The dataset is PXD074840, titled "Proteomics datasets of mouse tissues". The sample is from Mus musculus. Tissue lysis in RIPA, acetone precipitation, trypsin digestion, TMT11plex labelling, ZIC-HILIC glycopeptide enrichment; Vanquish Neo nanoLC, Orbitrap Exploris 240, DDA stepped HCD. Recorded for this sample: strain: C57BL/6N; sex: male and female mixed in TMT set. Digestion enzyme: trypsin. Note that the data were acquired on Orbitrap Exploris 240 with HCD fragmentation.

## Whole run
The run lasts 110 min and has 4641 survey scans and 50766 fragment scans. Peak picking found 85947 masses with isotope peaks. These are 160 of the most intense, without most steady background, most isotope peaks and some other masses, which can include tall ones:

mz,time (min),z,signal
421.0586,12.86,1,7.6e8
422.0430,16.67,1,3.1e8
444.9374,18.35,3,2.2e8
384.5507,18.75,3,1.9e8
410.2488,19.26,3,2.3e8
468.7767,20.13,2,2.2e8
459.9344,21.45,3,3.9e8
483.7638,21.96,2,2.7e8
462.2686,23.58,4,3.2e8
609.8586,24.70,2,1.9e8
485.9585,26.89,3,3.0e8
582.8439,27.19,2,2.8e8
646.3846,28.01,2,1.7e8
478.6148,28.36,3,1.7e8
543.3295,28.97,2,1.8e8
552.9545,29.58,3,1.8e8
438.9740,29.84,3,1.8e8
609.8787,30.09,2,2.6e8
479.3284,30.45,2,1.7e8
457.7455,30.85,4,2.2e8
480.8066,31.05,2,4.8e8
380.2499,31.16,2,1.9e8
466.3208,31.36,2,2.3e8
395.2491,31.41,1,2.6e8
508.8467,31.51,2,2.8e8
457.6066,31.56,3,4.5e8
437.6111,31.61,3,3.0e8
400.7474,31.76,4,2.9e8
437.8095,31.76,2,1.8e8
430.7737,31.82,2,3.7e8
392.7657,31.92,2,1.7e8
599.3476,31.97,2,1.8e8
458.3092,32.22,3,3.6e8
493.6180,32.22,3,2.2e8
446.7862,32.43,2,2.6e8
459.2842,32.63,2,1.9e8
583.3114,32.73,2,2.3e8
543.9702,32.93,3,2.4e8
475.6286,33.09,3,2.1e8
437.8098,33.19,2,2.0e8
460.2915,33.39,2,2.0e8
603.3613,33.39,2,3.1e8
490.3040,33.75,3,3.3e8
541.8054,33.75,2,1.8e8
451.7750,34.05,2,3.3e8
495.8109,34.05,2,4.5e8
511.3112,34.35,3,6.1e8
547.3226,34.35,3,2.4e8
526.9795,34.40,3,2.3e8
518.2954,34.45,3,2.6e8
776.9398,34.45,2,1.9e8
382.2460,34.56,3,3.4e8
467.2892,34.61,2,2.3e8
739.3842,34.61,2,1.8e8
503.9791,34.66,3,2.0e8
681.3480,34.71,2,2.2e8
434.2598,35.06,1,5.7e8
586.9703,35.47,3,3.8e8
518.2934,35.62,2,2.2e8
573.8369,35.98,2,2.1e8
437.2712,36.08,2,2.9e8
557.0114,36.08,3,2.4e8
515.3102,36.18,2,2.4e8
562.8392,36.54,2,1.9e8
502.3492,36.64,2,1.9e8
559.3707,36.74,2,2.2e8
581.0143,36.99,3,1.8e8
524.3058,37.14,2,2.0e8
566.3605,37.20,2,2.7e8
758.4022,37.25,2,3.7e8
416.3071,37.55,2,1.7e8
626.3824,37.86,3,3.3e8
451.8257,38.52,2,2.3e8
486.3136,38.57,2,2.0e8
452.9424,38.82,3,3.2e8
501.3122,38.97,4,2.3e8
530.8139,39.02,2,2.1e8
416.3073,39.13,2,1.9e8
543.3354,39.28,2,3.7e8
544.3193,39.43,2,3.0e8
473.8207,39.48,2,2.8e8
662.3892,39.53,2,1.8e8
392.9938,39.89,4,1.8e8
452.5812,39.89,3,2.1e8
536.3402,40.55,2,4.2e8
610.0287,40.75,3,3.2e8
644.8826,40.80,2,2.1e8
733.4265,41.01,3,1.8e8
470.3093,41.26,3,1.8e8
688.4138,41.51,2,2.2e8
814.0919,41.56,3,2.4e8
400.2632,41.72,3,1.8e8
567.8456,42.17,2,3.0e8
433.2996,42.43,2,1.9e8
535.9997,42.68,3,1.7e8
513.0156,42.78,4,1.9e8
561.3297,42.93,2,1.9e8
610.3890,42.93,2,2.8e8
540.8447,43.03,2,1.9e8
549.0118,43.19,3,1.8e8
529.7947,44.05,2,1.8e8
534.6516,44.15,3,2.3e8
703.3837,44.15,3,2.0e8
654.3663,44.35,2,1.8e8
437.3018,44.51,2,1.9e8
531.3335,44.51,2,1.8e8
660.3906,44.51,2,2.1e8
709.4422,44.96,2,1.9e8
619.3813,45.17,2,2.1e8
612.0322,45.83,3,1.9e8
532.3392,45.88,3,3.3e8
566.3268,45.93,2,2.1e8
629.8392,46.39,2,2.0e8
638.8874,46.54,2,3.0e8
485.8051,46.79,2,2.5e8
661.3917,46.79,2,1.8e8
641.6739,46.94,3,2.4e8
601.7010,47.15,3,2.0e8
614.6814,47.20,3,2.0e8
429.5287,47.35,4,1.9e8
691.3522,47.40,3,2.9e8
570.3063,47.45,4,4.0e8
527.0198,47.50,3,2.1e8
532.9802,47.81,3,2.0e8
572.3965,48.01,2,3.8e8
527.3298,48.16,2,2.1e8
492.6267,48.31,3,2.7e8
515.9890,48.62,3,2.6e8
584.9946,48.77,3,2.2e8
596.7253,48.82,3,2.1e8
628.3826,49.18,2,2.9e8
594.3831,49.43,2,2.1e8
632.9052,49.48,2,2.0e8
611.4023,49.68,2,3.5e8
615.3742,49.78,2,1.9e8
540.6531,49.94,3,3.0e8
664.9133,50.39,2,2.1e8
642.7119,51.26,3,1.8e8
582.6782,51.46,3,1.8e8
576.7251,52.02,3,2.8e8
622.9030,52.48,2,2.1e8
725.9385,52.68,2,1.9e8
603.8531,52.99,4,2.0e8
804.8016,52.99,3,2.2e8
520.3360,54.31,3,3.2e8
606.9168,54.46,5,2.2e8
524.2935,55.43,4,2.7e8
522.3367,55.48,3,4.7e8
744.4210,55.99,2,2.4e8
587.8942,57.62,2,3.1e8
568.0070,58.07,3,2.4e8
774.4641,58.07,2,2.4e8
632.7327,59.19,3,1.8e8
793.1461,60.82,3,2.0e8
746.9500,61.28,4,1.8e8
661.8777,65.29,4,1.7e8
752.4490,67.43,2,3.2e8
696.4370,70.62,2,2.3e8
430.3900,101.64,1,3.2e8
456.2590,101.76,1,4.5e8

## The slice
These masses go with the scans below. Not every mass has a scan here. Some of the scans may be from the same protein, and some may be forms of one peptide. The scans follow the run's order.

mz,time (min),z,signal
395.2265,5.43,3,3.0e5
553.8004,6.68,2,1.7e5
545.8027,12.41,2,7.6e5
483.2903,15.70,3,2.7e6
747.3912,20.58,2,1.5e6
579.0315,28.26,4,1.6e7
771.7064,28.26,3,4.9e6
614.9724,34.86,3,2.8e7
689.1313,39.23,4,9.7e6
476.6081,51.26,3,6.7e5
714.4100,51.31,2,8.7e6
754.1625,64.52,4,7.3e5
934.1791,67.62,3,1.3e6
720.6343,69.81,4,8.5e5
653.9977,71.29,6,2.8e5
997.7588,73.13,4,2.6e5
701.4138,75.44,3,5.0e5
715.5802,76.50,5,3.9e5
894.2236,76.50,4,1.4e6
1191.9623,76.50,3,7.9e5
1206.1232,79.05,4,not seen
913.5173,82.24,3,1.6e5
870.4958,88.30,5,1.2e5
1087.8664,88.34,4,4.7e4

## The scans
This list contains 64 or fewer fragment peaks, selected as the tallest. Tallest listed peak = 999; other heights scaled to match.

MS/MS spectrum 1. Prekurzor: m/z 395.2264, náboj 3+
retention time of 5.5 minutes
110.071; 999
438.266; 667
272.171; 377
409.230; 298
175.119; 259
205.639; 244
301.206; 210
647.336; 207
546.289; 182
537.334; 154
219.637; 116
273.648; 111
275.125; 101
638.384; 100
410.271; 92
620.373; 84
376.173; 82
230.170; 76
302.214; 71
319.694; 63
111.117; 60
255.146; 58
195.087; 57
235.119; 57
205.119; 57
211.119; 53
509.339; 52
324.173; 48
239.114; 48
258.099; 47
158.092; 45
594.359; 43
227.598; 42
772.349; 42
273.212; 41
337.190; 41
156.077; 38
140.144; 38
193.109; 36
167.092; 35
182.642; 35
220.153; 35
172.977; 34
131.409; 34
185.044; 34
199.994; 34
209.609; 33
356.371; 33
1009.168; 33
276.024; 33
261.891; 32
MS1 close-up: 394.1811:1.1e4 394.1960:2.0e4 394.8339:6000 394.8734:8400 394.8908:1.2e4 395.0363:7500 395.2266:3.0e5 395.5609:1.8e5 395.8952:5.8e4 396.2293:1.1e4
Assignment: [TMT6plex]-AHVTHHPR
Confidence: 0.99
Source protein: H-2 class I histocompatibility antigen, D-K alpha chain (H2-D1, P14426) (or a close relative)
Labelled peaks:
H immonium	110.071
b2	438.266
y2	272.171
y3	409.230
y1	175.119
b1	301.206
y5	647.336
y4	546.289
b3	537.334
b2++	219.637
y4++	273.648
int HH	275.125
b4	638.384
a2	410.271
b4-H2O	620.373
int THH	376.173
whole tag	230.170
b4++	319.694
y2-NH3	255.146
int HP	235.119
y3++	205.119
int TH-CO	211.119
a3	509.339
y5++	324.173
int TH	239.114
y1-NH3	158.092
a1	273.212

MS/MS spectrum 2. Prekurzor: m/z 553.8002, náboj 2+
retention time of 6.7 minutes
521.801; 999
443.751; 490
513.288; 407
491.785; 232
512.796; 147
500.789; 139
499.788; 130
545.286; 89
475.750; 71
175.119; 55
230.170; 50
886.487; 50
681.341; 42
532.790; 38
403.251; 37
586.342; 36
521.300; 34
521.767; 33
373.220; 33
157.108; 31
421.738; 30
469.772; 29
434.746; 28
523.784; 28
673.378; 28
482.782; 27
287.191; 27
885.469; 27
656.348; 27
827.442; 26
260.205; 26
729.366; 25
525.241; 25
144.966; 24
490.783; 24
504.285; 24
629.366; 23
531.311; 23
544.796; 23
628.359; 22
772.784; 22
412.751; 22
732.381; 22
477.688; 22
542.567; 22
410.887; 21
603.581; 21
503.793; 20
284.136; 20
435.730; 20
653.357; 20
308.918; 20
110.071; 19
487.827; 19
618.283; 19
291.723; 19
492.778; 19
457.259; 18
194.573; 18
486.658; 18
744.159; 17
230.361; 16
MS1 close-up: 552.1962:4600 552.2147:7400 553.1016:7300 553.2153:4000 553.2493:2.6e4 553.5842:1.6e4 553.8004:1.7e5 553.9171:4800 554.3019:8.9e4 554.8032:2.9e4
Assignment: [TMT6plex]-GM[Oxidation]SGRPTR
Confidence: 0.90
Source protein: Cytosol aminopeptidase (Lap3, Q9CPY7)
Labelled peaks:
precursor-CH4SO++	521.801
precursor-NH3++	545.286
y1	175.119
whole tag	230.170
y5	586.342
y3	373.220
y1-H2O	157.108
y6	673.378
b1	287.191
y6-NH3	656.348
precursor-H2O++	544.796
b3-CH4SO	457.259

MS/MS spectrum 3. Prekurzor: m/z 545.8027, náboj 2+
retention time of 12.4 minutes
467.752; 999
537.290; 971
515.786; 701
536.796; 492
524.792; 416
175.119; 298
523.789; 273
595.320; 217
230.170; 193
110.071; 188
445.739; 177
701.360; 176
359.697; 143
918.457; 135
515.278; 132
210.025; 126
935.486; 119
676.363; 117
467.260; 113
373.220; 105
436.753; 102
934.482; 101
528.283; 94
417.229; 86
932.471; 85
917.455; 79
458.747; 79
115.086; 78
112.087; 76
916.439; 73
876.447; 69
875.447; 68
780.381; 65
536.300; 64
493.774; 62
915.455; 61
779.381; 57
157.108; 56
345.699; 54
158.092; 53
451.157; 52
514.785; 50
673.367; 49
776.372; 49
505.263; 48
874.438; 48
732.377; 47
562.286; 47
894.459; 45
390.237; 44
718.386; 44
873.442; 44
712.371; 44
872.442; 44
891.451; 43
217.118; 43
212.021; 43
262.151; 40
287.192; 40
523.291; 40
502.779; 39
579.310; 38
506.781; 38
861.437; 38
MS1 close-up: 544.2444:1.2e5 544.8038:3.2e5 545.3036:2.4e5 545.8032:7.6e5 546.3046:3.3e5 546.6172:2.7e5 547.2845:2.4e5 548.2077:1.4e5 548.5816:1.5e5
Compared with scan 2, the neutral mass is about 16.00 Da lighter. The peaks in common include that scan's b1, y1 and y3.
Assignment: [TMT6plex]-GMSGRPTR
Confidence: 0.99
Source protein: Cytosol aminopeptidase (Lap3, Q9CPY7)
Labelled peaks:
precursor-NH3++	537.290
precursor-H2O++	536.796
y1	175.119
whole tag	230.170
b5-NH3	701.360
b5++	359.697
y3	373.220
b7++	458.747
R-NH3 immonium	112.087
y1-H2O	157.108
y1-NH3	158.092
b3	505.263
b4	562.286
a2	390.237
b5	718.386
b1	287.192

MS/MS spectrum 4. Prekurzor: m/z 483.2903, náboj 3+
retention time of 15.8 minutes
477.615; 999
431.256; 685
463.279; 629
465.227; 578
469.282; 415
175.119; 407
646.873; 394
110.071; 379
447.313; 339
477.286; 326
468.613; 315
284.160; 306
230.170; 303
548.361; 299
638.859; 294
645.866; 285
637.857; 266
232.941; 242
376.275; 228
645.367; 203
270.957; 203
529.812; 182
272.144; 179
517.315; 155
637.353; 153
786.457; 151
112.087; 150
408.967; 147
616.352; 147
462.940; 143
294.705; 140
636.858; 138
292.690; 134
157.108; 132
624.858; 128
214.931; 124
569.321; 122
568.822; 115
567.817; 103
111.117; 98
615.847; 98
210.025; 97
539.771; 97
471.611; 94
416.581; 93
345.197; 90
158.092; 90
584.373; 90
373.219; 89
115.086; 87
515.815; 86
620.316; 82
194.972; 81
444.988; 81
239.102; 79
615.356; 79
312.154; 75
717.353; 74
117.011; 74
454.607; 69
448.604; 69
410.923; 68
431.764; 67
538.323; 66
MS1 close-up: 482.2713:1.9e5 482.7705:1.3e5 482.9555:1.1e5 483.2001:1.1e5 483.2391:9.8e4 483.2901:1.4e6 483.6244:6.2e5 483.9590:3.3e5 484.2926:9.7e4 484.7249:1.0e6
Compared with scan 3, the neutral mass is about 357.26 Da heavier. Recurring here: that scan's y1 and y3. Moved by the same mass, divided by the ion's charge: scan 3's b5++ to 538.323 (b6++ here).
Assignment: [TMT6plex]-K[TMT6plex]GMSGRPTR
Confidence: 0.90
Source protein: Cytosol aminopeptidase (Lap3, Q9CPY7)
Labelled peaks:
precursor-NH3+++	477.615
y1	175.119
precursor-H2O+++	477.286
whole tag	230.170
b6-NH3++	529.812
R-NH3 immonium	112.087
y1-H2O	157.108
y5-NH3	569.321
y1-NH3	158.092
y3	373.219
b4++	431.764
b6++	538.323

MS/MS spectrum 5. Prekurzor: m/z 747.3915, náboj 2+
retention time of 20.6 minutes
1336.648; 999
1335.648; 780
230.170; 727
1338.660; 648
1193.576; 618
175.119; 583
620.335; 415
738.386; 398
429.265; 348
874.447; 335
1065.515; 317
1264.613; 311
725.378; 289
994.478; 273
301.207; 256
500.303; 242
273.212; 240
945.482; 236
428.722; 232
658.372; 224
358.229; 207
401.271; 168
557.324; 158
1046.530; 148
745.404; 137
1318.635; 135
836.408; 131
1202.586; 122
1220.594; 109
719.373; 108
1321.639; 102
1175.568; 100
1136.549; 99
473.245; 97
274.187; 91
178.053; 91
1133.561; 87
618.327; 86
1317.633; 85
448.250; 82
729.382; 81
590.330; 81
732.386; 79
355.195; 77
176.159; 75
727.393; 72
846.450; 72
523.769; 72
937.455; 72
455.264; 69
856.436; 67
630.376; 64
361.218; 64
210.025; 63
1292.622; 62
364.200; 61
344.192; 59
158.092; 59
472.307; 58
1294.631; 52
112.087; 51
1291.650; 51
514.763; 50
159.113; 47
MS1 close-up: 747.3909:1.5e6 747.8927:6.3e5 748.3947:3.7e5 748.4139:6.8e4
Assignment: [TMT6plex]-AGAAGTSEATSSVR
Confidence: 0.99
Source protein: Basal cell adhesion molecule (Bcam, Q9R069)
Labelled peaks:
whole tag	230.170
y13	1193.576
y1	175.119
y6	620.335
precursor-H2O++	738.386
b3	429.265
b8	874.447
y11	1065.515
y10	994.478
b1	301.207
b4	500.303
a1	273.212
b9	945.482
b6	658.372
b2	358.229
a3	401.271
b5	557.324
b10	1046.530
b7	745.404
y8	836.408
b12-H2O	1202.586
b12	1220.594
y13-H2O	1175.568
y12	1136.549
y2	274.187
b11	1133.561
y4	448.250
b7-H2O	727.393
a8	846.450
y9	937.455
b8-H2O	856.436
a6	630.376
y3	361.218
y3-NH3	344.192
y1-NH3	158.092
a4	472.307
R-NH3 immonium	112.087

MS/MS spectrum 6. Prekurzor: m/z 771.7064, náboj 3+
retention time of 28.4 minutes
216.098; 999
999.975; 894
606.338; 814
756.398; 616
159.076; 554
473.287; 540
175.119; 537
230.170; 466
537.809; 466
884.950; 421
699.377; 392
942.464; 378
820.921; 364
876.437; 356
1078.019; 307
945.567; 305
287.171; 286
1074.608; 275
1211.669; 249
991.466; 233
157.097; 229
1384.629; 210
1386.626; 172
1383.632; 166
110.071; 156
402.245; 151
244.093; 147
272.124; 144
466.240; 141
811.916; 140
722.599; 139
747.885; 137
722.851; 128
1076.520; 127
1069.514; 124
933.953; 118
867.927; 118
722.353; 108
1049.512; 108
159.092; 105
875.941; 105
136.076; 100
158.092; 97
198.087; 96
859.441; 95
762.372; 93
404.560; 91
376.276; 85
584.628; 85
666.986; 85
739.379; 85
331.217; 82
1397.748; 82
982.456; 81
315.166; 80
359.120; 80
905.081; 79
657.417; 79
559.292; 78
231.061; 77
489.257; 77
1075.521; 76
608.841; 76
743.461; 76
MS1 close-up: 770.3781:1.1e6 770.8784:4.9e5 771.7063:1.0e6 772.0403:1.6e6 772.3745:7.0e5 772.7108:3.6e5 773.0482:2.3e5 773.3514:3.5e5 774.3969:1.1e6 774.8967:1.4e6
Assignment: SAGVDDQENWHEGK[TMT6plex]ENIR
Confidence: 0.99
Source protein: Cytosol aminopeptidase (Lap3, Q9CPY7)
Labelled peaks:
b3	216.098
y14++	999.975
y8++	606.338
y10++	756.398
b2	159.076
y6++	473.287
y1	175.119
whole tag	230.170
y7++	537.809
y12++	884.950
y9++	699.377
y13++	942.464
y11++	820.921
y12-NH3++	876.437
y16++	1078.019
y6	945.567
a4	287.171
y7	1074.608
y8	1211.669
y14-NH3++	991.466
int GV	157.097
H immonium	110.071
y3	402.245
int DQ	244.093
int GVD	272.124
y11-H2O++	811.916
y10-NH3++	747.885
y16-NH3++	1069.514
y13-NH3++	933.953
y15++	1049.512
W immonium	159.092
y12-H2O++	875.941
y1-NH3	158.092
b3-H2O	198.087
y9	1397.748
b4	315.166
int DDQ	359.120
int DD	231.061

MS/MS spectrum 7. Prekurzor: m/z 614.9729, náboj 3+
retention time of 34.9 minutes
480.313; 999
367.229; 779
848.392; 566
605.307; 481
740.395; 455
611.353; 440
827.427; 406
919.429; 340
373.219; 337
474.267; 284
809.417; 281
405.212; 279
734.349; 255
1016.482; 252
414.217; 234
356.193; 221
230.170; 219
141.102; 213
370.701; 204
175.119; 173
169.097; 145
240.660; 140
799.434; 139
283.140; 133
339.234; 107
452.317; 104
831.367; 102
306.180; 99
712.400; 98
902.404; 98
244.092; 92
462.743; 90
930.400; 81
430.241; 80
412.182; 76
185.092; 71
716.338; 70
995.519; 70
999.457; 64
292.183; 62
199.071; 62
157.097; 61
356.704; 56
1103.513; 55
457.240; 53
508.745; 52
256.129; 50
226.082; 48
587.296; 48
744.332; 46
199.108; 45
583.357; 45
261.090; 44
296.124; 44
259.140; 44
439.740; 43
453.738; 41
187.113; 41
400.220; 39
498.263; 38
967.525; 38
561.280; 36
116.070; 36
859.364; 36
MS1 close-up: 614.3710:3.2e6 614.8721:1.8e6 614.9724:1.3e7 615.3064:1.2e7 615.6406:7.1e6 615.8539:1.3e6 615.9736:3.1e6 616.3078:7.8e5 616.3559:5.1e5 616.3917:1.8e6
Assignment: [TMT6plex]-HLMESPANEMTPTR
Confidence: 0.99
Source protein: Cytosol aminopeptidase (Lap3, Q9CPY7)
Labelled peaks:
b2	480.313
b1	367.229
y7	848.392
y5	605.307
b4	740.395
b3	611.353
b5	827.427
y8	919.429
y3	373.219
y4	474.267
b5-H2O	809.417
b5-H2O++	405.212
y6	734.349
y9	1016.482
b5++	414.217
y3-NH3	356.193
whole tag	230.170
int PA-CO	141.102
b4++	370.701
y1	175.119
int PA	169.097
b2++	240.660
a5	799.434
int PAN	283.140
a1	339.234
a2	452.317
y7-NH3	831.367
b3++	306.180
a4	712.400
y8-NH3	902.404
int NE	244.092
b6++	462.743
int PANE	412.182
int SP	185.092
y6-H2O	716.338
b7	995.519
y9-NH3	999.457
int SP-CO	157.097
y10	1103.513
y4-NH3	457.240
y9++	508.745
int SPA	256.129
int NE-H2O	226.082
y5-H2O	587.296
int TP	199.108
a3	583.357
int ME	261.090
y2-NH3	259.140
b6-H2O++	453.738
y3++	187.113
b7++	498.263
a7	967.525

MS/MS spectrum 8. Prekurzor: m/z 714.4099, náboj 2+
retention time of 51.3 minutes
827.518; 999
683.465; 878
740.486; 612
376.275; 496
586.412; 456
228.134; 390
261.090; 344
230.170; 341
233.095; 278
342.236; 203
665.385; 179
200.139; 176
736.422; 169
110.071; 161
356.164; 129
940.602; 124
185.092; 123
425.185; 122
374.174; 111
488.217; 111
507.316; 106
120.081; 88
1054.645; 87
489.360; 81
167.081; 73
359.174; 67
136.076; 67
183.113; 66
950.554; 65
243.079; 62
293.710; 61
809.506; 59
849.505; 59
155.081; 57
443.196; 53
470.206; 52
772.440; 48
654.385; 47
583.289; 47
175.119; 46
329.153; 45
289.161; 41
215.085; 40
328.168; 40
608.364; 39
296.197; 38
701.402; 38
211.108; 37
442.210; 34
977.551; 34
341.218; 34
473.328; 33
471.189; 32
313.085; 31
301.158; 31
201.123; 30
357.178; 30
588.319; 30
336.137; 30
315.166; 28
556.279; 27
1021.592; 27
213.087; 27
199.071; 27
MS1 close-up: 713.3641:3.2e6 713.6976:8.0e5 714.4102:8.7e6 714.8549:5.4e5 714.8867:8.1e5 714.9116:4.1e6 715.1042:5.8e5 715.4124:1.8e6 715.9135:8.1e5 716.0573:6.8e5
Assignment: EMLNISGPPLK[TMT6plex]
Confidence: 0.99
Source protein: Cytosol aminopeptidase (Lap3, Q9CPY7)
Labelled peaks:
y6	827.518
y4	683.465
y5	740.486
y1	376.275
y3	586.412
int LN	228.134
b2	261.090
whole tag	230.170
a2	233.095
int LN-CO	200.139
b3-H2O	356.164
y7	940.602
b3	374.174
b4	488.217
y8	1054.645
y2	489.360
int MLN	359.174
int IS-H2O	183.113
b2-H2O	243.079
y6-H2O	809.506
int GP	155.081
b4-H2O	470.206
b5-H2O	583.289
int LNI	341.218
b4-NH3	471.189
int IS	201.123
int NIS	315.166

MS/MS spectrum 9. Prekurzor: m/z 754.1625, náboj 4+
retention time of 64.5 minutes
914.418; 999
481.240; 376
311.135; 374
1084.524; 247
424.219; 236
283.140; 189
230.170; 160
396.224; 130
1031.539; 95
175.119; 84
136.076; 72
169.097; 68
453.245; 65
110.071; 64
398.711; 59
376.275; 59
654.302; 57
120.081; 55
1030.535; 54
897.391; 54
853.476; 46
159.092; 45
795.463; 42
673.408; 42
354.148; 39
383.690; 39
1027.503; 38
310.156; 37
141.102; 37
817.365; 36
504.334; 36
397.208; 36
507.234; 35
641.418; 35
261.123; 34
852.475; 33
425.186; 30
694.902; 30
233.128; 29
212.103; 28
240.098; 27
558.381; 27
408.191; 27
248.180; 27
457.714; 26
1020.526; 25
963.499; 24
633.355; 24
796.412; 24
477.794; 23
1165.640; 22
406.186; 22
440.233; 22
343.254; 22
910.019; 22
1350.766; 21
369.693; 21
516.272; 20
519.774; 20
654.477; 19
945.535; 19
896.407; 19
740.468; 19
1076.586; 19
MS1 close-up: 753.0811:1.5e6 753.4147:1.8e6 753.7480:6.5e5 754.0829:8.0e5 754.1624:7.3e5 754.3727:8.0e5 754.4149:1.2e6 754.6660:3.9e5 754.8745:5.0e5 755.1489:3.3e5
Assignment: [TMT6plex]-LHGSGDLEAWEK[TMT6plex]GVLFASGQNLAR
Confidence: 0.90
Source protein: Cytosol aminopeptidase (Lap3, Q9CPY7)
Labelled peaks:
whole tag	230.170
y1	175.119
H immonium	110.071
b6++	398.711
F immonium	120.081
W immonium	159.092
y13++	795.463
b8-H2O	1020.526
y9	963.499
b6	796.412
b1	343.254
b8++	519.774
y10	1076.586

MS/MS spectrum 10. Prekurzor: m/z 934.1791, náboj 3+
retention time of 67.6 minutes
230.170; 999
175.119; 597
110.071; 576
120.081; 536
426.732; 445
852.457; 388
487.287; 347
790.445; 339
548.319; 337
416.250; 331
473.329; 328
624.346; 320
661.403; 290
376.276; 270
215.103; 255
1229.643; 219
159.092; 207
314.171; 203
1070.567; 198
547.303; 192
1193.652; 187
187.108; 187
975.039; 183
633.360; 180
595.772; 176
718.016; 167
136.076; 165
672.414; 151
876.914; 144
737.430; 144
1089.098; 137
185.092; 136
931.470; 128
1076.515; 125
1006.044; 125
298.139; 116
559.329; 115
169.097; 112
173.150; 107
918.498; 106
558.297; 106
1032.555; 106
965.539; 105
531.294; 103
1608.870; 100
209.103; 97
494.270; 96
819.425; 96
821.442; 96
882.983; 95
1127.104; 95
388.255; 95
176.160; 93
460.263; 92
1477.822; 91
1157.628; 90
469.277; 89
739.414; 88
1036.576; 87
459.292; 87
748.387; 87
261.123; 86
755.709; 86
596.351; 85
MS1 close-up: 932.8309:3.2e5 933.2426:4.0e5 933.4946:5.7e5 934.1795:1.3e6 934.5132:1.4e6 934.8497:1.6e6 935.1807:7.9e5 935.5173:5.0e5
Assignment: [TMT6plex]-WAHLDIAGVMTNK[TMT6plex]DEIPYLR
Confidence: 0.99
Source protein: Cytosol aminopeptidase (Lap3, Q9CPY7)
Labelled peaks:
whole tag	230.170
y1	175.119
H immonium	110.071
b5++	426.732
b5	852.457
b2	487.287
y6	790.445
y4	548.319
b1	416.250
b3	624.346
y5	661.403
W immonium	159.092
b15++	1070.567
b8++	547.303
y15++	975.039
Y immonium	136.076
b4	737.430
y17++	1089.098
b14++	1006.044
y14++	918.498
y16++	1032.555
b6	965.539
y4-NH3	531.294
y11	1608.870
int AH	209.103
y13++	882.983
b16++	1127.104
a1	388.255
y10	1477.822
y18++	1157.628
b2-H2O	469.277
y10++	739.414
b7	1036.576
a2	459.292
int PY	261.123
a3	596.351

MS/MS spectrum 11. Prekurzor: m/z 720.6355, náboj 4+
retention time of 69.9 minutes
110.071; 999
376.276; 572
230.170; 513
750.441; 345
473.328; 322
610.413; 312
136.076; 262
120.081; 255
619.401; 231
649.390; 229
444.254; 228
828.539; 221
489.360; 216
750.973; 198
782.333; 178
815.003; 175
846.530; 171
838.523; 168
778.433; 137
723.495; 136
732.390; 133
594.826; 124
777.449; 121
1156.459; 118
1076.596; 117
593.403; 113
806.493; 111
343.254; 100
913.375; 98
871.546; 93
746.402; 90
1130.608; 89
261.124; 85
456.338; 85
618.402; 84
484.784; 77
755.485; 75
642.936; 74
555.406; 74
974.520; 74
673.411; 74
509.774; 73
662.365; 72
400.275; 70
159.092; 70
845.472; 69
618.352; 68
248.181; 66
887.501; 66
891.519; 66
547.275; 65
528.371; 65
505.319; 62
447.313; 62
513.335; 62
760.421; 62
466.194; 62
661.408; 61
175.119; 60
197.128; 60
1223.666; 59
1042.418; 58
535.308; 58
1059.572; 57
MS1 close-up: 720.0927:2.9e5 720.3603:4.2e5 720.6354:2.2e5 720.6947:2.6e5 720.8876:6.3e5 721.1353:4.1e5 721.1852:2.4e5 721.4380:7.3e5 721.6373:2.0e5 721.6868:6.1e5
Assignment: [TMT6plex]-LLYMHMLGYPAHFGQLEC[Carbamidomethyl]LK[TMT6plex]
Confidence: 0.99
Source protein: AP-1 complex subunit gamma-1 (Ap1g1, P22892)
Labelled peaks:
H immonium	110.071
y1	376.276
whole tag	230.170
b4	750.441
Y immonium	136.076
F immonium	120.081
b3	619.401
y3	649.390
b5++	444.254
y2	489.360
y4	778.433
b8++	594.826
y7	1076.596
b1	343.254
int YP	261.124
b2	456.338
b6++	509.774
b5	887.501
y5	891.519
y4-H2O	760.421
y8	1223.666
y7-NH3	1059.572
Probable co-eluting peptide: [TMT6plex]-IGPILDNSTLQSEVK[TMT6plex]PILEK[TMT6plex] [z=4] - b2 400.275, y2 505.319, b4 610.413, y3 618.402, b5 723.495, y5 828.539, b6 838.523

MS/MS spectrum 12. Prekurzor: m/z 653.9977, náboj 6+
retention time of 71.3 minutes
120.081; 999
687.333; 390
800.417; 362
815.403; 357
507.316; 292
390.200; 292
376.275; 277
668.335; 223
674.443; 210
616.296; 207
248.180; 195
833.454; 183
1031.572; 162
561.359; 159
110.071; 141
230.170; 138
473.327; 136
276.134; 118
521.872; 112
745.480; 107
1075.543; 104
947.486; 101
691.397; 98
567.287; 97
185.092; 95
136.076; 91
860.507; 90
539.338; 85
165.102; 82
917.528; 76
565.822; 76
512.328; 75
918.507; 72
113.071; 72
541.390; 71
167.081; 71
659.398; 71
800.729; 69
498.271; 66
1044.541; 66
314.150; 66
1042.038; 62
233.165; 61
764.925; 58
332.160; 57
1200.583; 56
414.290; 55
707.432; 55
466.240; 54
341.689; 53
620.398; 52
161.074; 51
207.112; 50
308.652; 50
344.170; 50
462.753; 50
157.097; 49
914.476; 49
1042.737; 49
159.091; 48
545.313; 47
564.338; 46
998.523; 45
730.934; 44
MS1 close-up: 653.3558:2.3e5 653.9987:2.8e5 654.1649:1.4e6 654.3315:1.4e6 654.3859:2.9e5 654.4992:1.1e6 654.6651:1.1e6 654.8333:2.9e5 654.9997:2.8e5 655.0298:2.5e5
Assignment: no peptide assigned

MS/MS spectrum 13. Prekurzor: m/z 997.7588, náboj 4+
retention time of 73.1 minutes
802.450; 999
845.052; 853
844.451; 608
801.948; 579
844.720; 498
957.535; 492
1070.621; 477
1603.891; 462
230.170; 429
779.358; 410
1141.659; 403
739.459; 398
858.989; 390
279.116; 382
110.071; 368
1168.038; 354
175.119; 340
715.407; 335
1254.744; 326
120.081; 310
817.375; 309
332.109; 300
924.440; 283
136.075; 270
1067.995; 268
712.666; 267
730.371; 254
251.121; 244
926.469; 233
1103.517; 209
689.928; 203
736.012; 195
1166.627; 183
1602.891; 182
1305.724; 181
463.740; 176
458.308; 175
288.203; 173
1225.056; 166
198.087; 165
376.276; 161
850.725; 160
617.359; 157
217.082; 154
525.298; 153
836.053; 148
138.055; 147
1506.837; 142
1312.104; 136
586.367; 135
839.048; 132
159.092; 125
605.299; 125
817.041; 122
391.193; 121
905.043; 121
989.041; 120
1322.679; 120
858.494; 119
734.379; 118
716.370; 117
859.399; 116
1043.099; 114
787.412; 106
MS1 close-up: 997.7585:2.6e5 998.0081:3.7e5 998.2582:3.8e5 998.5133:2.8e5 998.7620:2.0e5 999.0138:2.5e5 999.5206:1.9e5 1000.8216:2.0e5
Assignment: [TMT6plex]-SAHLC[Carbamidomethyl]QPEGIHIC[Carbamidomethyl]DGTEAENTAILALLEEQGLIR
Confidence: 0.99
Source protein: Phosphoenolpyruvate carboxykinase [GTP], mitochondrial (Pck2, Q8BH04)
Labelled peaks:
y7	844.451
y8	957.535
y9	1070.621
whole tag	230.170
y10	1141.659
H immonium	110.071
b19++	1168.038
y1	175.119
y6	715.407
y11	1254.744
b20+++ M+1	817.375
b14++	924.440
b17++	1067.995
b11++	730.371
b6	926.469
b18++	1103.517
b18+++	736.012
b6++	463.740
y4	458.308
y2	288.203
b20++	1225.056
b21+++	850.725
b3	525.298
y5	586.367
b9++	605.299
b20+++	817.041
b10	1322.679

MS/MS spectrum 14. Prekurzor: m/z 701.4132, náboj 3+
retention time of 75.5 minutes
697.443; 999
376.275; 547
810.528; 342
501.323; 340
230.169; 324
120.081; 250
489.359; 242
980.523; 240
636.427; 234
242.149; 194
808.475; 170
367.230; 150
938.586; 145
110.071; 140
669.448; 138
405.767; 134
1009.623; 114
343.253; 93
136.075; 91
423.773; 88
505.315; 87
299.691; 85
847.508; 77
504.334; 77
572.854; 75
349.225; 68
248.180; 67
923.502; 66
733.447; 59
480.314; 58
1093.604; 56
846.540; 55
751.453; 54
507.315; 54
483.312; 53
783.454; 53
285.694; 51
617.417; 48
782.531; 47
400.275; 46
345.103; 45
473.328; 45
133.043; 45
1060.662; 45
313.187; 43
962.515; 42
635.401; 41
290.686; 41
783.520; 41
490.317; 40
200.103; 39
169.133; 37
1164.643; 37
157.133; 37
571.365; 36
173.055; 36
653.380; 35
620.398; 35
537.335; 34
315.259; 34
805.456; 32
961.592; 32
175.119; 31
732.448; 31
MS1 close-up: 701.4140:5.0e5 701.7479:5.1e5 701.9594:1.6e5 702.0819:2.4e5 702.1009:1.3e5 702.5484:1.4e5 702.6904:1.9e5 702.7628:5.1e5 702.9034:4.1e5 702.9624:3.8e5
Assignment: [TMT6plex]-LGTPVLQALGDGDFIK[TMT6plex]
Confidence: 0.99
Source protein: Phosphoenolpyruvate carboxykinase [GTP], mitochondrial (Pck2, Q8BH04)
Labelled peaks:
b5	697.443
y1	376.275
b6	810.528
b3	501.323
whole tag	230.169
F immonium	120.081
y2	489.359
y7	980.523
y3	636.427
int LQ	242.149
y5	808.475
b7	938.586
a5	669.448
b8	1009.623
b1	343.253
y6	923.502
y4-H2O	733.447
y8	1093.604
y4	751.453
b3-H2O	483.312
a6	782.531
b2	400.275
int GDGD	345.103
a3	473.328
int LQA	313.187
y7-H2O	962.515
int QA	200.103
y9	1164.643
int GD	173.055
a1	315.259

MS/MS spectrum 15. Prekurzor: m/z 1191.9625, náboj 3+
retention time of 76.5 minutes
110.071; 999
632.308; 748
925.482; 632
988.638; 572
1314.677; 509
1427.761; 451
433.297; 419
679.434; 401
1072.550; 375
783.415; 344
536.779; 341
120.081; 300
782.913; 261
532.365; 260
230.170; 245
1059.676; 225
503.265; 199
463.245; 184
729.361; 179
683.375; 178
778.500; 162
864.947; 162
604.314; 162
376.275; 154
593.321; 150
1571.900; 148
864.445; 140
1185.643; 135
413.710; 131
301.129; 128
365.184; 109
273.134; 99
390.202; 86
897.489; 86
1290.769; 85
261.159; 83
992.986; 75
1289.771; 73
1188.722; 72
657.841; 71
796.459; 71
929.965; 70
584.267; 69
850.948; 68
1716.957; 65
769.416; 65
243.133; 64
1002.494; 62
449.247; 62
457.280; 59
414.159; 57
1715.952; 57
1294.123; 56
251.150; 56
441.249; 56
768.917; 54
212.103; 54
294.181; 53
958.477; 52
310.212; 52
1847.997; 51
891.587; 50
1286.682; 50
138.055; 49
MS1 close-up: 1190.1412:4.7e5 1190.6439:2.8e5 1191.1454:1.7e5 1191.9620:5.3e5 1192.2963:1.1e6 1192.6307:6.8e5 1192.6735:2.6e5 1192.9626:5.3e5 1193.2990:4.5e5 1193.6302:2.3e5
Assignment: [TMT6plex]-GSEEPPVFLEIHYMGSPNATEAPLVFVGK[TMT6plex]
Confidence: 0.99
Source protein: Cytosol aminopeptidase (Lap3, Q9CPY7)
Labelled peaks:
H immonium	110.071
b4	632.308
b7	925.482
y7	988.638
b10	1314.677
b11	1427.761
y2	433.297
y4	679.434
b8	1072.550
b12++ M+1	783.415
F immonium	120.081
b12++	782.913
y3	532.365
whole tag	230.170
y8	1059.676
b3	503.265
b5	729.361
int PPVFLE	683.375
y5	778.500
b13++ M+1	864.947
a4	604.314
y1	376.275
y13	1571.900
b13++	864.445
b9	1185.643
int HY	301.129
int HY-CO	273.134
int FLE	390.202
a7	897.489
y10 M+1	1290.769
int FL	261.159
b16-H2O++	992.986
y10	1289.771
y9	1188.722
b14++	929.965
int PNATEA	584.267
y15 M+1	1716.957
int LE	243.133
int PVFL	457.280
y15	1715.952
int IH	251.150
int PPVF	441.249
int PN	212.103
int PPV	294.181
b15++	958.477
int PLV	310.212
y6	891.587
a10	1286.682

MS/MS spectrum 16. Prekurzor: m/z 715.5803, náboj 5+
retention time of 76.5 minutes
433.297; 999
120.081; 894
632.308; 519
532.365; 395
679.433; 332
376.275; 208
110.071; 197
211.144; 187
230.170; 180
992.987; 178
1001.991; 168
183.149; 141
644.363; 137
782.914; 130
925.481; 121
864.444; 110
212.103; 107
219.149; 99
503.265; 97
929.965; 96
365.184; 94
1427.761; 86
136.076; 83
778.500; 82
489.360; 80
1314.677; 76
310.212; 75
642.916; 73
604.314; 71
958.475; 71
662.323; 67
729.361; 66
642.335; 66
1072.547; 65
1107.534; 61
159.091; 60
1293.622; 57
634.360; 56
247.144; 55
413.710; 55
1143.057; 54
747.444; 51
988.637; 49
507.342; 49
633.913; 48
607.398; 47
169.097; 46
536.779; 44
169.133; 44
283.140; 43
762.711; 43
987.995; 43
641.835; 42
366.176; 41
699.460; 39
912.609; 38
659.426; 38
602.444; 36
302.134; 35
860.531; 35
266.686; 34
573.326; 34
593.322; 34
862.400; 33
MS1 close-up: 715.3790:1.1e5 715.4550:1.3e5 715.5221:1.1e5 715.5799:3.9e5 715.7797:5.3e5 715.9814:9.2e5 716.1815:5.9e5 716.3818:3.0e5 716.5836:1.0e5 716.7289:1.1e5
Same neutral mass as scan 15, at another charge and at about the same time. Recurring here: scan 15's b14++, b15++, y1, y2, y3, y4, y5 and y7.
Assignment: [TMT6plex]-GSEEPPVFLEIHYMGSPNATEAPLVFVGK[TMT6plex]
Confidence: 0.99
Source protein: Cytosol aminopeptidase (Lap3, Q9CPY7)
Labelled peaks:
y2	433.297
F immonium	120.081
b4	632.308
y3	532.365
y4	679.433
y1	376.275
H immonium	110.071
int PL	211.144
whole tag	230.170
b16-H2O++	992.987
b16++	1001.991
int PL-CO	183.149
b12++	782.914
b7	925.481
b13++	864.444
int PN	212.103
int VF-CO	219.149
b3	503.265
b14++	929.965
b11	1427.761
Y immonium	136.076
y5	778.500
b10	1314.677
int PLV	310.212
a4	604.314
b15++	958.475
b5	729.361
b8	1072.547
b18++	1107.534
b22++	1293.622
int VF	247.144
b19++	1143.057
y7	988.637
int AP	169.097
int PNA	283.140
int ATE	302.134
y3++	266.686

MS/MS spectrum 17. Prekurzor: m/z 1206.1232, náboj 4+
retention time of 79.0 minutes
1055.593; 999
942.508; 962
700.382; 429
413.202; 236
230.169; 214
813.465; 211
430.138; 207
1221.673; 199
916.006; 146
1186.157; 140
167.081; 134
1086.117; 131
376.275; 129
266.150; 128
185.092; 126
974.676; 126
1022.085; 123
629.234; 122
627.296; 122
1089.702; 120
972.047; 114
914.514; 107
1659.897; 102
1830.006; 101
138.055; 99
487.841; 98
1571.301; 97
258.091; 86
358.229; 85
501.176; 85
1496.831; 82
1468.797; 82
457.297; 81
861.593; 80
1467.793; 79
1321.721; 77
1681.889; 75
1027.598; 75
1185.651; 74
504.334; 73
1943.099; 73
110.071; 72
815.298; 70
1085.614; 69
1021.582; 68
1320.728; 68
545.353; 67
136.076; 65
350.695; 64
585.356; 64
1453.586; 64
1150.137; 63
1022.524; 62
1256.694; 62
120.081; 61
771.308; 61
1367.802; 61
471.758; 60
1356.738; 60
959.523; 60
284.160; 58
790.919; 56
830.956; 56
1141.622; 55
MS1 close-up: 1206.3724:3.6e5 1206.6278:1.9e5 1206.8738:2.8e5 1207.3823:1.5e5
Assignment: [TMT6plex]-QVQDLELPSVEVDPC[Carbamidomethyl]GDAQAAAEGAVLGLYEYDDLK[TMT6plex]QK[TMT6plex]
Confidence: 0.99
Source protein: Cytosol aminopeptidase (Lap3, Q9CPY7)
Labelled peaks:
b7	1055.593
b6	942.508
b4	700.382
int PSVE	413.202
whole tag	230.169
b5	813.465
int DPC[Carbamidomethyl]G	430.138
b9-H2O	1221.673
y17++ M+1	1186.157
int PS-H2O	167.081
y15++ M+1	1086.117
y1	376.275
int PSV-H2O	266.150
int PS	185.092
y4	974.676
y13++ M+1	1022.085
int PC[Carbamidomethyl]GDAQ	629.234
int PSVEVD	627.296
y5	1089.702
y12++	972.047
a6	914.514
y9	1659.897
y11	1830.006
y4++	487.841
int PC[Carbamidomethyl]	258.091
b1	358.229
int PC[Carbamidomethyl]GDA	501.176
y8	1496.831
b11 M+1	1468.797
b2	457.297
y3	861.593
b11	1467.793
b10-NH3	1321.721
b13	1681.889
a7	1027.598
y17++	1185.651
y2	504.334
y12	1943.099
y15++	1085.614
y13++	1021.582
y20++	1320.728
y5++	545.353
Y immonium	136.076
b3	585.356
y16++	1150.137
y19++	1256.694
y7	1367.802
int PSV	284.160
y16-NH3++	1141.622

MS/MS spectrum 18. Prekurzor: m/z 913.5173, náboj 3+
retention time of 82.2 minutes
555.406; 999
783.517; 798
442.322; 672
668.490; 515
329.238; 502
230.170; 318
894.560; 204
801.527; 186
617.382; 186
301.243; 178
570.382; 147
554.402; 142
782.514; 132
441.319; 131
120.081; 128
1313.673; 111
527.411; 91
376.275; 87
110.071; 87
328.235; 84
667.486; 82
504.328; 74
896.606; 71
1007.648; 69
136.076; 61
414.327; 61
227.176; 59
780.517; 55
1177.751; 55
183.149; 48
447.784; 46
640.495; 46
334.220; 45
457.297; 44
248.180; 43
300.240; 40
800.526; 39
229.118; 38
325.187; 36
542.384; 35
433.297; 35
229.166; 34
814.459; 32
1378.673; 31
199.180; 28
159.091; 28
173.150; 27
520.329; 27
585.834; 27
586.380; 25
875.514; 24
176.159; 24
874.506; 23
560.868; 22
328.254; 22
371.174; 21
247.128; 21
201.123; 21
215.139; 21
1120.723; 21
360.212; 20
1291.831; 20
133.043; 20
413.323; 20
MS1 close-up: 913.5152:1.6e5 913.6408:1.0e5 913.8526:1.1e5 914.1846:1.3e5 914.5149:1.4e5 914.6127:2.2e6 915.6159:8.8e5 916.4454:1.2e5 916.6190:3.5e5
Assignment: [TMT6plex]-LNLPINIIGLAPLC[Carbamidomethyl]ENM[Oxidation]PSGK[TMT6plex]
Confidence: 0.90
Source protein: Cytosol aminopeptidase (Lap3, Q9CPY7)
Labelled peaks:
whole tag	230.170
b6	894.560
y4	617.382
b3	570.382
y10-CH4SO	1313.673
y1	376.275
b7	1007.648
b5	780.517
b9	1177.751
b2	457.297
a3	542.384
y2	433.297
y6-CH4SO	814.459
y3	520.329
b8	1120.723
C(cam) immonium	133.043

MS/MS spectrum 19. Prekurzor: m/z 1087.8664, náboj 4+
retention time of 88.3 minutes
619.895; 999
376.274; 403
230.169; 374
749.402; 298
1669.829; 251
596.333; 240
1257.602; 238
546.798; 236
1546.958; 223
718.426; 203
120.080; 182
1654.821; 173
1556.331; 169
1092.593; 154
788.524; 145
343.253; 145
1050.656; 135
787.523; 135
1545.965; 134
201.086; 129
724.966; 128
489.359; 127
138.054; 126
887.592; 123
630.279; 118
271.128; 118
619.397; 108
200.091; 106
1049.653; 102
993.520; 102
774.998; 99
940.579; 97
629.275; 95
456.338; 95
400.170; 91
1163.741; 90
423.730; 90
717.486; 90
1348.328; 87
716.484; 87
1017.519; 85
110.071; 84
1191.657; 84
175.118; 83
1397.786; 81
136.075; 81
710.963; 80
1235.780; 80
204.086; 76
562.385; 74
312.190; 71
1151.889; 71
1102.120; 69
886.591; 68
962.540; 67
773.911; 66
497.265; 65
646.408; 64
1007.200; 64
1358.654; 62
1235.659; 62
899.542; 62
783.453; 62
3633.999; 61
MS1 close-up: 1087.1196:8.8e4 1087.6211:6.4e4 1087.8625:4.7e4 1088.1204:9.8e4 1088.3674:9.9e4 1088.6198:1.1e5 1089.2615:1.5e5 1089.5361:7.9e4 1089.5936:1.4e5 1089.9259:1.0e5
Assignment: [TMT6plex]-ILPNK[TMT6plex]VDPLVSLMMVEK[TMT6plex]VPDSTYEMIGGLDK[TMT6plex]
Confidence: 0.90
Source protein: 26S proteasome regulatory subunit 8 (Psmc5, P62196)
Labelled peaks:
b7++	619.895
y1	376.274
whole tag	230.169
y5	718.426
y13	1654.821
b1	343.253
b9++	724.966
b2	456.338
Y immonium	136.075
b6++	562.385
y7	962.540
y18++	1235.659
int PNK[TMT6plex]VD	783.453

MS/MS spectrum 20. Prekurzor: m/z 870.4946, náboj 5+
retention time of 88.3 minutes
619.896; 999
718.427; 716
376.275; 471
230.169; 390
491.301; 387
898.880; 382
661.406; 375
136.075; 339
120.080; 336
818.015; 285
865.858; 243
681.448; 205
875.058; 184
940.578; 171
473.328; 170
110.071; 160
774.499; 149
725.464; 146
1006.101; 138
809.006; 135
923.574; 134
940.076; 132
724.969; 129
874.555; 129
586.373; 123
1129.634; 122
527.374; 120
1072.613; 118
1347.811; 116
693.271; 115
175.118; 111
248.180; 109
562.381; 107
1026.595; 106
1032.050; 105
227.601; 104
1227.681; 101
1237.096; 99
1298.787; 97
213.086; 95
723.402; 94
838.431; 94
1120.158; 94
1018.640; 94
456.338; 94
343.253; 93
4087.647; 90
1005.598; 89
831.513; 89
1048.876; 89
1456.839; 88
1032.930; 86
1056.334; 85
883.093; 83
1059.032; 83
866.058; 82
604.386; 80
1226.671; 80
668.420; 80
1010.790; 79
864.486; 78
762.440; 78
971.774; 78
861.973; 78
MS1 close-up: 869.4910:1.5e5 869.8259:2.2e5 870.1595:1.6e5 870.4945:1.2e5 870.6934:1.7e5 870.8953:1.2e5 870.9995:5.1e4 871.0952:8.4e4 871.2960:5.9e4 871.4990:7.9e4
The same neutral mass as scan 19, at another charge and at about the same time. Recurring here: scan 19's b1, b2, b6++, b7++, b9++, y1 and y5.
Assignment: [TMT6plex]-ILPNK[TMT6plex]VDPLVSLMMVEK[TMT6plex]VPDSTYEMIGGLDK[TMT6plex]
Confidence: 0.99
Source protein: 26S proteasome regulatory subunit 8 (Psmc5, P62196)
Labelled peaks:
b7++	619.896
y5	718.427
y1	376.275
whole tag	230.169
y2	491.301
b18+++	898.880
y4	661.406
Y immonium	136.075
b11++	818.015
b17+++	865.858
b12++ M+1	875.058
b13++ M+1	940.578
b10++	774.499
b9++ M+1	725.464
b14++ M+1	1006.101
b11-H2O++	809.006
b13++	940.076
b9++	724.969
b12++	874.555
y3-H2O	586.373
b24+++	1129.634
b18++	1347.811
int PDSTYE	693.271
b6++	562.381
int DP	213.086
b2	456.338
b1	343.253
b14++	1005.598
y6	831.513
y3	604.386
b8++	668.420

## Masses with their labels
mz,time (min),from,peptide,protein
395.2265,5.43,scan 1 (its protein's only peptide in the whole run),[TMT6plex]-AHVTHHPR,H2-D1 (or a close relative) (rests on one peptide)
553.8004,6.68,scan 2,[TMT6plex]-GM[Oxidation]SGRPTR,Lap3
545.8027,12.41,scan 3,[TMT6plex]-GMSGRPTR,Lap3
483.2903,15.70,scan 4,[TMT6plex]-K[TMT6plex]GMSGRPTR,Lap3
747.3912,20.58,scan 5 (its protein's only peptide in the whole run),[TMT6plex]-AGAAGTSEATSSVR,Bcam (rests on one peptide)
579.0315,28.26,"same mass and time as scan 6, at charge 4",SAGVDDQENWHEGK[TMT6plex]ENIR,Lap3
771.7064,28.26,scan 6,SAGVDDQENWHEGK[TMT6plex]ENIR,Lap3
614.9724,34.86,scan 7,[TMT6plex]-HLMESPANEMTPTR,Lap3
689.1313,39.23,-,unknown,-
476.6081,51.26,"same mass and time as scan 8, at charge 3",EMLNISGPPLK[TMT6plex],Lap3
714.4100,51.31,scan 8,EMLNISGPPLK[TMT6plex],Lap3
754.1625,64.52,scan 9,[TMT6plex]-LHGSGDLEAWEK[TMT6plex]GVLFASGQNLAR,Lap3
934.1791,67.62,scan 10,[TMT6plex]-WAHLDIAGVMTNK[TMT6plex]DEIPYLR,Lap3
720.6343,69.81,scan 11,[TMT6plex]-LLYMHMLGYPAHFGQLEC[Carbamidomethyl]LK[TMT6plex],Ap1g1
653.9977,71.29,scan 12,unknown,-
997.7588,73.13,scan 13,[TMT6plex]-SAHLC[Carbamidomethyl]QPEGIHIC[Carbamidomethyl]DGTEAENTAILALLEEQGLIR,Pck2
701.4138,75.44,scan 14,[TMT6plex]-LGTPVLQALGDGDFIK[TMT6plex],Pck2
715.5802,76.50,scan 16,[TMT6plex]-GSEEPPVFLEIHYMGSPNATEAPLVFVGK[TMT6plex],Lap3
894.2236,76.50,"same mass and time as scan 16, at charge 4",[TMT6plex]-GSEEPPVFLEIHYMGSPNATEAPLVFVGK[TMT6plex],Lap3
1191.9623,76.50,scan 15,[TMT6plex]-GSEEPPVFLEIHYMGSPNATEAPLVFVGK[TMT6plex],Lap3
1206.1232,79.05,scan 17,[TMT6plex]-QVQDLELPSVEVDPC[Carbamidomethyl]GDAQAAAEGAVLGLYEYDDLK[TMT6plex]QK[TMT6plex],Lap3
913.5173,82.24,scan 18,[TMT6plex]-LNLPINIIGLAPLC[Carbamidomethyl]ENM[Oxidation]PSGK[TMT6plex],Lap3
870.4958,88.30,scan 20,[TMT6plex]-ILPNK[TMT6plex]VDPLVSLMMVEK[TMT6plex]VPDSTYEMIGGLDK[TMT6plex],Psmc5
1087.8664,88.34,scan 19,[TMT6plex]-ILPNK[TMT6plex]VDPLVSLMMVEK[TMT6plex]VPDSTYEMIGGLDK[TMT6plex],Psmc5

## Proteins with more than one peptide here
- Scans 2, 3, 4, 6, 7, 8, 9, 10, 15, 16, 17 and 18: 10 peptides of Cytosol aminopeptidase (Lap3, Q9CPY7). These scans cover residues 69-79, 105-122, 131-168, 177-214, 254-282, 322-342 and 477-505 of its 519 residues.
- Scans 13 and 14: 2 peptides of Phosphoenolpyruvate carboxykinase [GTP], mitochondrial (Pck2, Q8BH04). These scans cover residues 51-84 and 194-209 of its 640 residues.